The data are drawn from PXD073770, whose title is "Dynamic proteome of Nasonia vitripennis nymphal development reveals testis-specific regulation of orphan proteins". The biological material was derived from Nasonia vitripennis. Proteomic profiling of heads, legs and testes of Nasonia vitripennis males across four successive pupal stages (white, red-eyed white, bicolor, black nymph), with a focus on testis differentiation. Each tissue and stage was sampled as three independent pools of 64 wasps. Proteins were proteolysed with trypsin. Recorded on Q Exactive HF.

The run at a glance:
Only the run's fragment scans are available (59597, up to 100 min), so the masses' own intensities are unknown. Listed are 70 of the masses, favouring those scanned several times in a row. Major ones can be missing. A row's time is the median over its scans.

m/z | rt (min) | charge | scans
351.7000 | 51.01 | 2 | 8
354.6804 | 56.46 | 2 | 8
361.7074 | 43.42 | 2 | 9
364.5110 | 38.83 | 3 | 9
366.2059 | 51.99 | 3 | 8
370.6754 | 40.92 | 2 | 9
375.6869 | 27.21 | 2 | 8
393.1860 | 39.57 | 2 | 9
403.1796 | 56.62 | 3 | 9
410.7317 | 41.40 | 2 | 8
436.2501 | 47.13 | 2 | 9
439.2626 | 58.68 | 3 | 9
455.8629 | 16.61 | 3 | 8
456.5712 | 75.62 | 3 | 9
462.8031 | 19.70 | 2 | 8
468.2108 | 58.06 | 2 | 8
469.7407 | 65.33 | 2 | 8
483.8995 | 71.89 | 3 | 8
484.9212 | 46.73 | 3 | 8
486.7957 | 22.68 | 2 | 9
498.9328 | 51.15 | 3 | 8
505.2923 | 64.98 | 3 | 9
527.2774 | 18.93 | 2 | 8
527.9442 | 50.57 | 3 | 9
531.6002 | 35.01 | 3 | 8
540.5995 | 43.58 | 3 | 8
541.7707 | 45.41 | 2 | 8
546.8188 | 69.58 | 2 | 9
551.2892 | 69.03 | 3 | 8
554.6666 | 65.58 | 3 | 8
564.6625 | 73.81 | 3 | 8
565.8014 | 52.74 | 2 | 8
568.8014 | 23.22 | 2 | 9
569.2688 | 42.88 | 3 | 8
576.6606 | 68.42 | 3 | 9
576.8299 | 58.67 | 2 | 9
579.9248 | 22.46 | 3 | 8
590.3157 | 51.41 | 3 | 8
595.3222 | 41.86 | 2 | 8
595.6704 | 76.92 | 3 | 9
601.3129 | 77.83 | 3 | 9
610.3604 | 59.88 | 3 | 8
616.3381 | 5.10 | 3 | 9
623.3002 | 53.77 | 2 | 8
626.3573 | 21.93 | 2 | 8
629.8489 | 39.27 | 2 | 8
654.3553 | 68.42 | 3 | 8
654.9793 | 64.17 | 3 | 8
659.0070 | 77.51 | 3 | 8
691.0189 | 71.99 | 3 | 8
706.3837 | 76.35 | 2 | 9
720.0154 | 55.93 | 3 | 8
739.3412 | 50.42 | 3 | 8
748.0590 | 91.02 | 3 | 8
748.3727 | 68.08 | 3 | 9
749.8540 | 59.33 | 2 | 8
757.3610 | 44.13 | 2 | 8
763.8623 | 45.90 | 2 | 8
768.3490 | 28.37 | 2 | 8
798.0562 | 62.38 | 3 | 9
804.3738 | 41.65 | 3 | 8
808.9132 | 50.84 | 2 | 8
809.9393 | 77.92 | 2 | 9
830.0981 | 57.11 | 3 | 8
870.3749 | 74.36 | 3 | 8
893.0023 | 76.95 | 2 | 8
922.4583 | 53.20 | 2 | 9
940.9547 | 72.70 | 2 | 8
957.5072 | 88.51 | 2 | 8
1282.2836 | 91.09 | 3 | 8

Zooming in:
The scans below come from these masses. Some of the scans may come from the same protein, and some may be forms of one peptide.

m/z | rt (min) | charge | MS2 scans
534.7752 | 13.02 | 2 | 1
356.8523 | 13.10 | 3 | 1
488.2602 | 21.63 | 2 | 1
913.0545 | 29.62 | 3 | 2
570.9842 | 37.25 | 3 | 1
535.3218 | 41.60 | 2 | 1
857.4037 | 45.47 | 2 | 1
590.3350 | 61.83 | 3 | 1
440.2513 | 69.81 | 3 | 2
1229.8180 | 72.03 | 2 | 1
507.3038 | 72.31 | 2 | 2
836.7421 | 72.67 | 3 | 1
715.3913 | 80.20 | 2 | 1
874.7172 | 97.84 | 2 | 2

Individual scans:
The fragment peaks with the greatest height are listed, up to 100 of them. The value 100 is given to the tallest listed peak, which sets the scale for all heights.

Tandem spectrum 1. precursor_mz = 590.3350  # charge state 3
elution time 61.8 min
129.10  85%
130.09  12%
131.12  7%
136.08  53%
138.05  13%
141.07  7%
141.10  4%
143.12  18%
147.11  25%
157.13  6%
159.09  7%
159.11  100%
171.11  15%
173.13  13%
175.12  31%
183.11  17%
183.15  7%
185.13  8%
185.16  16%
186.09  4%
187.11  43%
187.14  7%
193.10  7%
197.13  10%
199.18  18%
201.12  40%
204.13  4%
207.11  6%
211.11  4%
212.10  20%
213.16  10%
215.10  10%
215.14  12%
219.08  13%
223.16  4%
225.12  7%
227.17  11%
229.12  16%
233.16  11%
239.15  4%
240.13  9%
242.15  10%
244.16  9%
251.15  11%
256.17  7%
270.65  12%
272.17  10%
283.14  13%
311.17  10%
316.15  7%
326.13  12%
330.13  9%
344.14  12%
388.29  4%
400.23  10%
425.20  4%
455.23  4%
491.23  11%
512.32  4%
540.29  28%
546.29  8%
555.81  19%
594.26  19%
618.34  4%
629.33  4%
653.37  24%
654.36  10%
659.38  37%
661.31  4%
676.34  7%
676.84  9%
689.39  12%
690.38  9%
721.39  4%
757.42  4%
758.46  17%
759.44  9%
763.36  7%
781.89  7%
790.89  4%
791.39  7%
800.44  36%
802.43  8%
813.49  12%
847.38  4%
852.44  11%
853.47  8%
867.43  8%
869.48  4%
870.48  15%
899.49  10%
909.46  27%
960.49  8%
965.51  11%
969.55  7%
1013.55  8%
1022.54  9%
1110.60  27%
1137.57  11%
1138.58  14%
Fragment matches:
- 175.12: y1
- 540.29: y4
- 270.65: y4++
- 653.37: y5
- 800.44: y6
- 1013.55: y8
- 1110.60: y9
- 555.81: y9++
- 629.33: y10++
- 512.32: b5
- 659.38: b6
- 870.48: b8
- 969.55: b9
- 239.15: b2-H2O
- 240.13: b2-NH3
- 853.47: b8-NH3
Possible peptides: {"KQLAAFPNVFIHVER": "confident"}
Another precursor seems to contribute: SVEVDVDLGYADDKLK [z=3] - y1 147.11, b2 187.11, b3 316.15, y3 388.29, y8 909.46, y10 1137.57

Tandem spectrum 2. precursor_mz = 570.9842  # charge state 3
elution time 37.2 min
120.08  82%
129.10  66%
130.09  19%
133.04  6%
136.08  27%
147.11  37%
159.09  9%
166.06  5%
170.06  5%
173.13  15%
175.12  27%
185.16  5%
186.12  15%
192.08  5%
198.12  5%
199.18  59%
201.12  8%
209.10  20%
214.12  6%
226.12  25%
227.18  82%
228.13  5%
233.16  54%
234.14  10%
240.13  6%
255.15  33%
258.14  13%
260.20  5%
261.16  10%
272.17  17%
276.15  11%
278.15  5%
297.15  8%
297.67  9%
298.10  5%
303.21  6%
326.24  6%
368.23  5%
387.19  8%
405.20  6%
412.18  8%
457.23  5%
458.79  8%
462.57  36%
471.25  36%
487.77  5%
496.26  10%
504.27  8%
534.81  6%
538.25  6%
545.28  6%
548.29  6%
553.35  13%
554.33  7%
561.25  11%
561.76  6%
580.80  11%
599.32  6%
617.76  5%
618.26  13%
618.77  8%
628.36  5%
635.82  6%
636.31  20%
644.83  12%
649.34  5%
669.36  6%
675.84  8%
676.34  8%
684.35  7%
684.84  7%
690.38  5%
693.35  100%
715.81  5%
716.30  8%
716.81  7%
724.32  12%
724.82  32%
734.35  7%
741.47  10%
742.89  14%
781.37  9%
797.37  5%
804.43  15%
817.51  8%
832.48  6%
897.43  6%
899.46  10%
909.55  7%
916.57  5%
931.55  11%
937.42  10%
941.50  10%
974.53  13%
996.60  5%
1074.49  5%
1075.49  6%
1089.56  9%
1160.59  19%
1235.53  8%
Fragment matches:
- 175.12: y1
- 303.21: y2
- 974.53: y8
- 487.77: y8++
- 1089.56: y9
- 545.28: y9++
- 1160.59: y10
- 580.80: y10++
- 644.83: y11++
- 693.35: y12++
- 462.57: y12+++
- 742.89: y13++
- 227.18: b2
- 326.24: b3
- 635.82: y11-H2O++
- 636.31: y11-NH3++
- 684.35: y12-H2O++
- 684.84: y12-NH3++
- 199.18: a2
- 297.15: internal PQA
- 412.18: internal PQAD
Possible peptides: {"LLVPQADGEDELKKR": "confident"}
Another precursor seems to contribute: FINVC[+57.0215]HSC[+57.0215]SVVEEK [z=3] - y1 147.11, b2 261.16, y2 276.15, y3 405.20, y4 504.27, y8 937.42, y9 1074.49

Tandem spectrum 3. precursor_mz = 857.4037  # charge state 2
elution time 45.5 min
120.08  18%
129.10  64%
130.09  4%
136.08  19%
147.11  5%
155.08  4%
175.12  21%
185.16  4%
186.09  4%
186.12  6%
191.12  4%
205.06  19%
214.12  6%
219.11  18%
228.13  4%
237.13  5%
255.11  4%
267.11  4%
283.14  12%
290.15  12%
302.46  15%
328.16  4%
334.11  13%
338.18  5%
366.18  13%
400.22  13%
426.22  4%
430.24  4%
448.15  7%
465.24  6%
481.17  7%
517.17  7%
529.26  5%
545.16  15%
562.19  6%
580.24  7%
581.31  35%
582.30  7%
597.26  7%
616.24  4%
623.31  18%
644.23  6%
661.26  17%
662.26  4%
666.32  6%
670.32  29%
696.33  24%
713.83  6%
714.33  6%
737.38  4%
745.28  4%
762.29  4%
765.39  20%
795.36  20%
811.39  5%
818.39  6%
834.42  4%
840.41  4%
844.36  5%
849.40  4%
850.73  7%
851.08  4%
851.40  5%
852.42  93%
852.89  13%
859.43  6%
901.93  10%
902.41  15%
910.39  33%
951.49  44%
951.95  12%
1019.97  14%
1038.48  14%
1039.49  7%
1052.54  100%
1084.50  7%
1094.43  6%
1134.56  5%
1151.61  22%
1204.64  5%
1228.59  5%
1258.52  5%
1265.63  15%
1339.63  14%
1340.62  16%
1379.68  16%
Fragment matches:
- 175.12: y1
- 338.18: y2
- 581.31: y5
- 696.33: y6
- 852.42: y8
- 951.49: y9
- 1052.54: y10
- 1151.61: y11
- 1265.63: y12
- 1379.68: y13
- 205.06: b2
- 334.11: b3
- 448.15: b4
- 562.19: b5
- 661.26: b6
- 834.42: y8-H2O
- 1134.56: y11-NH3
- 545.16: b5-NH3
- 597.26: b6-CH4SO
- 644.23: b6-NH3
- 745.28: b7-NH3
- 844.36: b8-NH3
- 1258.52: b13-H2O
- 186.12: internal NV-CO
- 214.12: internal NV
- 328.16: internal NNV
- 136.08: Y immonium
Possible peptides: {"M[+15.9949]GENNVTVGVDGSVYR picked at isotope +1": "confident"}

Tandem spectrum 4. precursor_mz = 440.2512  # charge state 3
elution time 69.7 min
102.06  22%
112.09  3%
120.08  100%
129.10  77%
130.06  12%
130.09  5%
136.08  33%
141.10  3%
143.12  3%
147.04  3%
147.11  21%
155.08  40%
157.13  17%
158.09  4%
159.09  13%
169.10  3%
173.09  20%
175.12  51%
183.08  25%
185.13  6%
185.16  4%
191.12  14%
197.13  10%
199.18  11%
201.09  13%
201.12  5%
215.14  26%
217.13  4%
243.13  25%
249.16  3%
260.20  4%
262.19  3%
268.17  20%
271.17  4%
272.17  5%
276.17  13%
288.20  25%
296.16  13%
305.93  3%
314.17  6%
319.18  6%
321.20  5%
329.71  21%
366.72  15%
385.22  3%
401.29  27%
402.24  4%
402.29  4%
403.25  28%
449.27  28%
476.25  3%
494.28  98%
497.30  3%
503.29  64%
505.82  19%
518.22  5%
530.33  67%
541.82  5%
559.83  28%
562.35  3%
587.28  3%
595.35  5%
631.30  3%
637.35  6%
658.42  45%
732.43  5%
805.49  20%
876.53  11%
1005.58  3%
Fragment matches:
- 175.12: y1
- 288.20: y2
- 401.29: y3
- 530.33: y4
- 658.42: y5
- 329.71: y5++
- 805.49: y6
- 403.25: y6++
- 876.53: y7
- 503.29: y8++
- 559.83: y9++
- 595.35: y10++
- 201.09: b2
- 314.17: b3
- 158.09: y1-NH3
- 271.17: y2-NH3
- 321.20: y5-NH3++
- 494.28: y8-H2O++
- 183.08: b2-H2O
- 296.16: b3-H2O
- 102.06: a1
- 173.09: a2
- 157.13: internal AI-CO
- 185.13: internal AI
- 215.14: internal IE-CO
- 243.13: internal IE
- 276.17: internal FK
- 476.25: internal EAFK
- 112.09: R-NH3 immonium
- 120.08: F immonium
Possible peptides: {"EAIEAFKELLR": "confident"}

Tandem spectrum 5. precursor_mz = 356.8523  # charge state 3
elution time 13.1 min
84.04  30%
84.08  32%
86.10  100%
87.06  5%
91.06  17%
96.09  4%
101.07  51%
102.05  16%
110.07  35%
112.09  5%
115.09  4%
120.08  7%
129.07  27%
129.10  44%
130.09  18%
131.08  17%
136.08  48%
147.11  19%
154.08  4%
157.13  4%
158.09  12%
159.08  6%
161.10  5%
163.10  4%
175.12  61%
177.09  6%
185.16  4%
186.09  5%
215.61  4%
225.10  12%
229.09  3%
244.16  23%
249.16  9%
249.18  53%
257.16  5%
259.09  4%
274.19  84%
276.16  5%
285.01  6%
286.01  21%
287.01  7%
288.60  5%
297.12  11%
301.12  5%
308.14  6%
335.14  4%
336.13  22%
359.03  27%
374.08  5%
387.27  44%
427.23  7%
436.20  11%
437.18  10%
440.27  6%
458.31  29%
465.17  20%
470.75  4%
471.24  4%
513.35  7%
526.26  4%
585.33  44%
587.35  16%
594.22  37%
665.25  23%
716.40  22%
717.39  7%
Fragment matches:
- 175.12: y1
- 274.19: y2
- 387.27: y3
- 458.31: y4
- 587.35: y5
- 427.23: y7++
- 470.75: y8++
- 158.09: y1-NH3
- 257.16: y2-NH3
- 335.14: b3-H2O
- 336.13: b3-NH3
- 465.17: b4-NH3
- 594.22: b5-NH3
- 297.12: b5-H2O++
- 665.25: b6-NH3
- 101.07: a1
- 225.10: internal SH
- 259.09: internal EE
- 84.04: E-H2O immonium
- 86.10: L/I immonium
- 102.05: E immonium
- 110.07: H immonium
- 112.09: R-NH3 immonium
Possible peptides: {"QSHEEAIVR": "confident"}

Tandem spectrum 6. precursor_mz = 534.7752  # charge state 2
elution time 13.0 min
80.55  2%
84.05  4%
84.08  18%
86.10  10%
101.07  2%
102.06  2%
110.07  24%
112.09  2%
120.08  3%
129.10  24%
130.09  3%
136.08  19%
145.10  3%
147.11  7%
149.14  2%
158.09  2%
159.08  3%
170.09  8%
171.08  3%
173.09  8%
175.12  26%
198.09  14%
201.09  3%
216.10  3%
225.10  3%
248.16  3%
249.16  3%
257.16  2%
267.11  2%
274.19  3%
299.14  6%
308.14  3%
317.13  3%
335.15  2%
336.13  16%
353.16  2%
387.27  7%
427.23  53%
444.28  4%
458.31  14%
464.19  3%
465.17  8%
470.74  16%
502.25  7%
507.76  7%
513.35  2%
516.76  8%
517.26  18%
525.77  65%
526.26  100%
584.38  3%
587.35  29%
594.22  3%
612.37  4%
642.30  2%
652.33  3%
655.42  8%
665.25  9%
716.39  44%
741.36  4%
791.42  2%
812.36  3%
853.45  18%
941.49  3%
The same neutral mass as scan 5, at another charge and at about the same time. Shared peaks include that scan's y1, y2, y3, y4, y5, y7++ and y8++.
Fragment matches:
- 175.12: y1
- 274.19: y2
- 387.27: y3
- 458.31: y4
- 587.35: y5
- 716.39: y6
- 853.45: y7
- 427.23: y7++
- 470.74: y8++
- 216.10: b2
- 353.16: b3
- 158.09: y1-NH3
- 257.16: y2-NH3
- 198.09: b2-H2O
- 335.15: b3-H2O
- 336.13: b3-NH3
- 464.19: b4-H2O
- 465.17: b4-NH3
- 594.22: b5-NH3
- 665.25: b6-NH3
- 101.07: a1
- 525.77: precursor-H2O++
- 526.26: precursor-NH3++
- 173.09: internal EA-CO
- 201.09: internal EA
- 225.10: internal SH
- 267.11: internal HE
- 84.05: E-H2O immonium
- 86.10: L/I immonium
- 102.06: E immonium
- 110.07: H immonium
- 112.09: R-NH3 immonium
Possible peptides: {"QSHEEAIVR": "confident"}

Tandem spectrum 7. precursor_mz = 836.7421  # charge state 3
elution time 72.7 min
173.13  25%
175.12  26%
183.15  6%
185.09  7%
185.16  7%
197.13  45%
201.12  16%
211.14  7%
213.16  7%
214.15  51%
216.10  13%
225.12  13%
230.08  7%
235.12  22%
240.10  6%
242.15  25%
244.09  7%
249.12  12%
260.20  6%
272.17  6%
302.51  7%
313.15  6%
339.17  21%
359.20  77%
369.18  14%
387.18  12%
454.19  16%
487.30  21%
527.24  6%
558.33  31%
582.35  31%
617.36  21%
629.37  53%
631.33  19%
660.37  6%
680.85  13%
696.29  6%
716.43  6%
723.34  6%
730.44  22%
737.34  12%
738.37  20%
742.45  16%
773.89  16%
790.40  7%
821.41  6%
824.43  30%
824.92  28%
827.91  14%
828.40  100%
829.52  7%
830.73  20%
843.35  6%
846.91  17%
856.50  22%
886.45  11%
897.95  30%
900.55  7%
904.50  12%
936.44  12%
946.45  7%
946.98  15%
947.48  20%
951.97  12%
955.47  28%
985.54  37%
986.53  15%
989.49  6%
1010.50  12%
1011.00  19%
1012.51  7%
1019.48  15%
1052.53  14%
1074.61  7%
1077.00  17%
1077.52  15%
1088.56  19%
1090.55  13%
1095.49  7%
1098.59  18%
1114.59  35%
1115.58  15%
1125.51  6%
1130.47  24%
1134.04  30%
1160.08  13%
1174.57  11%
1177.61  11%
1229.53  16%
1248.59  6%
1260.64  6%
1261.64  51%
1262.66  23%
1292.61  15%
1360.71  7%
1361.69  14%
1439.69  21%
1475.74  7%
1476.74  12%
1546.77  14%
Fragment matches:
- 175.12: y1
- 359.20: y3
- 487.30: y4
- 558.33: y5
- 629.37: y6
- 742.45: y7
- 856.50: y8
- 985.54: y9
- 1114.59: y10
- 1261.64: y11
- 631.33: y11++
- 1360.71: y12
- 680.85: y12++
- 1475.74: y13
- 738.37: y13++
- 1546.77: y14
- 773.89: y14++
- 824.43: y15++
- 897.95: y16++
- 955.47: y17++
- 1077.00: y19++
- 1134.04: y20++
- 242.15: b2
- 946.45: y17-H2O++
- 1010.50: y18-H2O++
- 1011.00: y18-NH3++
- 1125.51: y20-NH3++
- 225.12: b2-NH3
- 339.17: b3-NH3
- 454.19: b4-NH3
- 696.29: b6-H2O
- 843.35: b7-H2O
- 1130.47: b10-H2O
- 1229.53: b11-H2O
- 214.15: a2
- 830.73: precursor-H2O+++
- 185.09: internal PS
- 216.10: internal DQ-CO
- 230.08: internal ND
- 244.09: internal DQ
- 249.12: internal FT
- 387.18: internal TADV
Possible peptides: {"QLNDQDFTADVFEENLAAKPSR": "confident"}

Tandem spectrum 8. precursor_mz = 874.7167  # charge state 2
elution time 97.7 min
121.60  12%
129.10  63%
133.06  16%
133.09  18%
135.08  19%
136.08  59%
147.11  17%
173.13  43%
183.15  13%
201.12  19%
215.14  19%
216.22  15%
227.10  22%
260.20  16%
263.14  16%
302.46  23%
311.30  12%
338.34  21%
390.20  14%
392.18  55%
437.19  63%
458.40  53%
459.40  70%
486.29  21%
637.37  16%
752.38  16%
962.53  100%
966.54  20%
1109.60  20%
Fragment matches: -
Possible peptides: unidentified

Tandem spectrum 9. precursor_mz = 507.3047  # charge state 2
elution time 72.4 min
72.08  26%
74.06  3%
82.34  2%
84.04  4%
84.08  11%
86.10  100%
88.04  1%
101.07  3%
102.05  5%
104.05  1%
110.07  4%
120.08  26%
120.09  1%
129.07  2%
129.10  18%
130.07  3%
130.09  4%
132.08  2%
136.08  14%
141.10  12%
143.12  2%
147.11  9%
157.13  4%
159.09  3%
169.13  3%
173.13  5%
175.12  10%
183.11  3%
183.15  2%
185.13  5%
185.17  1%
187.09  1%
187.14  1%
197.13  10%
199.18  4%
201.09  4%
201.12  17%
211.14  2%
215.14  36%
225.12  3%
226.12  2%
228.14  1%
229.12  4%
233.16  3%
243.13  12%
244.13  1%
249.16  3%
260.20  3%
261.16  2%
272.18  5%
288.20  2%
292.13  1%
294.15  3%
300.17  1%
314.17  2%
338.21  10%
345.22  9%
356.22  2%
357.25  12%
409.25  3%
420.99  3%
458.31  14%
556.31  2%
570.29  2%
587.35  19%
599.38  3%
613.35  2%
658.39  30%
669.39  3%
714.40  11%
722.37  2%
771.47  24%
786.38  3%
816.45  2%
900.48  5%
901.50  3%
Fragment matches:
- 175.12: y1
- 288.20: y2
- 345.22: y3
- 458.31: y4
- 587.35: y5
- 658.39: y6
- 771.47: y7
- 243.13: b2
- 356.22: b3
- 225.12: b2-H2O
- 338.21: b3-H2O
- 409.25: b4-H2O
- 102.05: a1
- 215.14: a2
- 157.13: internal LA-CO
- 185.13: internal LA
- 201.09: internal AE
- 314.17: internal LAE
- 84.04: E-H2O immonium
- 86.10: L/I immonium
Possible peptides: {"EILAELGIR": "confident"}

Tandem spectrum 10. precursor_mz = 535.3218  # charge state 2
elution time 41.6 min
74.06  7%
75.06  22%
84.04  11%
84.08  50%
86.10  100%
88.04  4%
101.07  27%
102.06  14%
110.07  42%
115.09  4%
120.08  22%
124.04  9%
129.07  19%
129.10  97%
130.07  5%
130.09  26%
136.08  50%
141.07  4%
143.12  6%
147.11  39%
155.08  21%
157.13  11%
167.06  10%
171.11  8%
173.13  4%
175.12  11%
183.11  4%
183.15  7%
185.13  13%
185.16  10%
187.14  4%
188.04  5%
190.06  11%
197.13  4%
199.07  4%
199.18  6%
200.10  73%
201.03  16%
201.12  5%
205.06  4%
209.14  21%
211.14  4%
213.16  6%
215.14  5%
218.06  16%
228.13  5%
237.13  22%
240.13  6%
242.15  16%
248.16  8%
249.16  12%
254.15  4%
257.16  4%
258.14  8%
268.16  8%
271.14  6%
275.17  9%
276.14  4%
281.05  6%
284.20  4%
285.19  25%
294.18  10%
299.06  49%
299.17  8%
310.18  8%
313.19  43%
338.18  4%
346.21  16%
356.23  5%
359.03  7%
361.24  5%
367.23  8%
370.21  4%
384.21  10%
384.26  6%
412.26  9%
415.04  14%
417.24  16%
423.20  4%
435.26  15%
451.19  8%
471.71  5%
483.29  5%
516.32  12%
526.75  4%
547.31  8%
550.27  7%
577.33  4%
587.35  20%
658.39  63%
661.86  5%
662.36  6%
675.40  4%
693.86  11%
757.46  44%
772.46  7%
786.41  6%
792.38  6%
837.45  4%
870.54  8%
Fragment matches:
- 147.11: y1
- 275.17: y2
- 346.21: y3
- 417.24: y4
- 516.32: y5
- 587.35: y6
- 294.18: y6++
- 658.39: y7
- 757.46: y8
- 870.54: y9
- 129.07: b2
- 200.10: b3
- 313.19: b4
- 412.26: b5
- 483.29: b6
- 129.10: y1-H2O
- 130.09: y1-NH3
- 257.16: y2-H2O
- 258.14: y2-NH3
- 101.07: a2
- 285.19: a4
- 384.26: a5
- 242.15: internal VAA
- 271.14: internal AAQ
- 284.20: internal ALV
- 370.21: internal VAAQ
- 84.04: Q-NH3 immonium
- 84.08: K-NH3 immonium
- 86.10: L/I immonium
Possible peptides: {"GAALVAAVAAQK": "confident"}

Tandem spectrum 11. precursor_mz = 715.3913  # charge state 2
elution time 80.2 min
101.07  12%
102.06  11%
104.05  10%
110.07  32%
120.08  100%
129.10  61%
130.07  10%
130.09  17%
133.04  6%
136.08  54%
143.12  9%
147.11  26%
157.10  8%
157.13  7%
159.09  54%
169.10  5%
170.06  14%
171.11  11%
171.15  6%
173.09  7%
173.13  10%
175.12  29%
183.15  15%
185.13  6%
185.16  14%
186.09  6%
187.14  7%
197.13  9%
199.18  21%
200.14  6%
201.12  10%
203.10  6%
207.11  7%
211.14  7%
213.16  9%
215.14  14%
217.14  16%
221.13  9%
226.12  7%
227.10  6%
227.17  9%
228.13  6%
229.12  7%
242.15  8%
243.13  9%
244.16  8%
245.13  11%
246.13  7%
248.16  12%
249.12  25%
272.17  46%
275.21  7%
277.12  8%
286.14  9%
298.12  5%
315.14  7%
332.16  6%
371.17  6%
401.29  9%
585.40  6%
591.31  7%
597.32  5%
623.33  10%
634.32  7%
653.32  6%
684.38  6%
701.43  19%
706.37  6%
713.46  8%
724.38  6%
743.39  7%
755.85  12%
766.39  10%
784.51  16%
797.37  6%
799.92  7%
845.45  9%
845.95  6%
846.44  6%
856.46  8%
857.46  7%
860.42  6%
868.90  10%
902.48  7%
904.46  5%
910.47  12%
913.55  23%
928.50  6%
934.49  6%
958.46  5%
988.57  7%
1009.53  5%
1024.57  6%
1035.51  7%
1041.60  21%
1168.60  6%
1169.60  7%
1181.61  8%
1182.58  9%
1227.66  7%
Fragment matches:
- 175.12: y1
- 401.29: y3
- 585.40: y5
- 713.46: y6
- 784.51: y7
- 913.55: y8
- 1041.60: y9
- 1227.66: y10
- 203.10: b2
- 1024.57: y9-NH3
- 371.17: b3-H2O
- 101.07: Q immonium
- 102.06: E immonium
- 159.09: W immonium
Possible peptides: {"TTWQEAQALLLR": "confident"}

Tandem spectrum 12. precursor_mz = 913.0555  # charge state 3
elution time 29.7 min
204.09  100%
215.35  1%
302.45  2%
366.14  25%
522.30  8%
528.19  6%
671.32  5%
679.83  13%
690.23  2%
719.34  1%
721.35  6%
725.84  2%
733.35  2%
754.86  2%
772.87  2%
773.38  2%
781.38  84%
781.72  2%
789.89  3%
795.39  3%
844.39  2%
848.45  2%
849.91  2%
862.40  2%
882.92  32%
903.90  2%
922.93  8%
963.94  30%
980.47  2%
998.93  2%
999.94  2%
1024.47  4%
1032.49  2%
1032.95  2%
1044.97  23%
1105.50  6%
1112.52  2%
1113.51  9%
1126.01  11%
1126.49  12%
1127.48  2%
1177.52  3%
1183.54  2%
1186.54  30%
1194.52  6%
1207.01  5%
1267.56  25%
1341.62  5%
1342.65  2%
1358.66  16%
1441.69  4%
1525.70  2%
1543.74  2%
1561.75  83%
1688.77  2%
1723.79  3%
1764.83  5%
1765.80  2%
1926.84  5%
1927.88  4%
Fragment matches: -
Possible peptides: unknown

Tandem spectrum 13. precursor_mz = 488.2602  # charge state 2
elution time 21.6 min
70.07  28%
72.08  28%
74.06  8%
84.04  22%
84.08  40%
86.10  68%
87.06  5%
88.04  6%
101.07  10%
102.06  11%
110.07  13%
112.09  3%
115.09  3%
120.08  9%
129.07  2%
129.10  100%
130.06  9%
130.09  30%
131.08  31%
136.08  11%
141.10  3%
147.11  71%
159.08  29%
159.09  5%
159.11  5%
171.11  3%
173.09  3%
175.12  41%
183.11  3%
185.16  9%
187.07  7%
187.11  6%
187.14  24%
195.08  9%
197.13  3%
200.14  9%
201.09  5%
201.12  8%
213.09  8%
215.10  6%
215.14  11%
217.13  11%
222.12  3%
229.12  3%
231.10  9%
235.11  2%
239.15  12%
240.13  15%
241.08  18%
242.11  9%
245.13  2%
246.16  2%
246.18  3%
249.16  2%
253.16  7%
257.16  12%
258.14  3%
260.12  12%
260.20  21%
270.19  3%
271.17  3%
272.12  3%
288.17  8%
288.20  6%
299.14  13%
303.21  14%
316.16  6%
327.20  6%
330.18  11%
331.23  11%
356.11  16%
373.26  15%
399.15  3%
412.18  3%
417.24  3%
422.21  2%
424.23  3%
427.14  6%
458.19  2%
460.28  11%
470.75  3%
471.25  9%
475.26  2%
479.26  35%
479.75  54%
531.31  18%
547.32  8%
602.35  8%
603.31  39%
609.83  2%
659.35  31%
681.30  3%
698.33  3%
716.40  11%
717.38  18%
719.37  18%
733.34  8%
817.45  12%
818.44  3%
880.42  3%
Fragment matches:
- 147.11: y1
- 246.18: y2
- 417.24: y4
- 603.31: y6
- 716.40: y7
- 817.45: y8
- 159.08: b2
- 260.12: b3
- 129.10: y1-H2O
- 130.09: y1-NH3
- 471.25: y5-NH3
- 242.11: b3-H2O
- 131.08: a2
- 479.26: precursor-H2O++
- 479.75: precursor-NH3++
- 72.08: V immonium
- 74.06: T immonium
- 84.08: K-NH3 immonium
- 86.10: L/I immonium
- 87.06: N immonium
- 88.04: D immonium
Possible peptides: {"SATLDAGNVK": "confident"}

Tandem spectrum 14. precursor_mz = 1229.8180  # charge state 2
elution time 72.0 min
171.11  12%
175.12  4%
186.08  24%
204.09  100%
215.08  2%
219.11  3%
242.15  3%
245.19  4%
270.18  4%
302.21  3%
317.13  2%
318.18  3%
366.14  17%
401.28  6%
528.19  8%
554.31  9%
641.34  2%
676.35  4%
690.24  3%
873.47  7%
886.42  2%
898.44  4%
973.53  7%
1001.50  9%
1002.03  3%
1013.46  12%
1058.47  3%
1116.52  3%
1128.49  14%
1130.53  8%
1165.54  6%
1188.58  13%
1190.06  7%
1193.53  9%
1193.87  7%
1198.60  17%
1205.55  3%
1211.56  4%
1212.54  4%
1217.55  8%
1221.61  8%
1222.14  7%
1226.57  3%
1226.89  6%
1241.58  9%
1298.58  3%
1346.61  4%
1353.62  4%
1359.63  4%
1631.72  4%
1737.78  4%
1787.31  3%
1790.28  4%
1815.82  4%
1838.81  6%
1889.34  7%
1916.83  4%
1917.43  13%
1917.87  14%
Fragment matches: -
Possible peptides: unidentified

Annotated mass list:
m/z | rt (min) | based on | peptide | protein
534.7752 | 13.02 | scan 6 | QSHEEAIVR | Phosphotransferase (A0A7M7IRS9)
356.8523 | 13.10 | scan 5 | QSHEEAIVR | Phosphotransferase (A0A7M7IRS9)
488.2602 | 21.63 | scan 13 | SATLDAGNVK | Pre-mRNA-processing factor 40 homolog A (A0A7M7GBT8)
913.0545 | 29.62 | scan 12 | no label | -
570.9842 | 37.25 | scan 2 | LLVPQADGEDELKKR | K Homology domain-containing protein (A0A7M7QU37)
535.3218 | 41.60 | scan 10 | GAALVAAVAAQK | Phosphotransferase (A0A7M7IRS9)
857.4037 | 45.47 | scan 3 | M[+15.9949]GENNVTVGVDGSVYR picked at isotope +1 | Phosphotransferase (A0A7M7IRS9)
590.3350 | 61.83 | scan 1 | KQLAAFPNVFIHVER | K Homology domain-containing protein (A0A7M7QU37)
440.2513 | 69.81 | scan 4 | EAIEAFKELLR | Pre-mRNA-processing factor 40 homolog A (A0A7M7GBT8)
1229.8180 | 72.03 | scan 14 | no label | -
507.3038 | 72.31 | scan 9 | EILAELGIR | Phosphotransferase (A0A7M7IRS9)
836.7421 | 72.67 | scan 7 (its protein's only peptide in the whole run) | QLNDQDFTADVFEENLAAKPSR | RNA/RNP complex-1-interacting phosphatase (A0A7M7GB36) (rests on one peptide)
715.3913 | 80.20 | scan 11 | TTWQEAQALLLR | Pre-mRNA-processing factor 40 homolog A (A0A7M7GBT8)
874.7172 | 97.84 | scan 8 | no label | -

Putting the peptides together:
- Scans 1 and 2: 2 peptides of K Homology domain-containing protein (A0A7M7QU37). These scans cover residues 24-38 and 170-184 of its 340 residues.
- Scans 3, 5, 6, 9 and 10: 4 peptides of Phosphotransferase (A0A7M7IRS9). These scans cover residues 74-82, 377-385, 421-436 and 469-480 of its 481 residues.
- Scans 4, 11 and 13: 3 peptides of Pre-mRNA-processing factor 40 homolog A (A0A7M7GBT8). These scans cover residues 277-287, 430-441 and 591-600 of its 822 residues.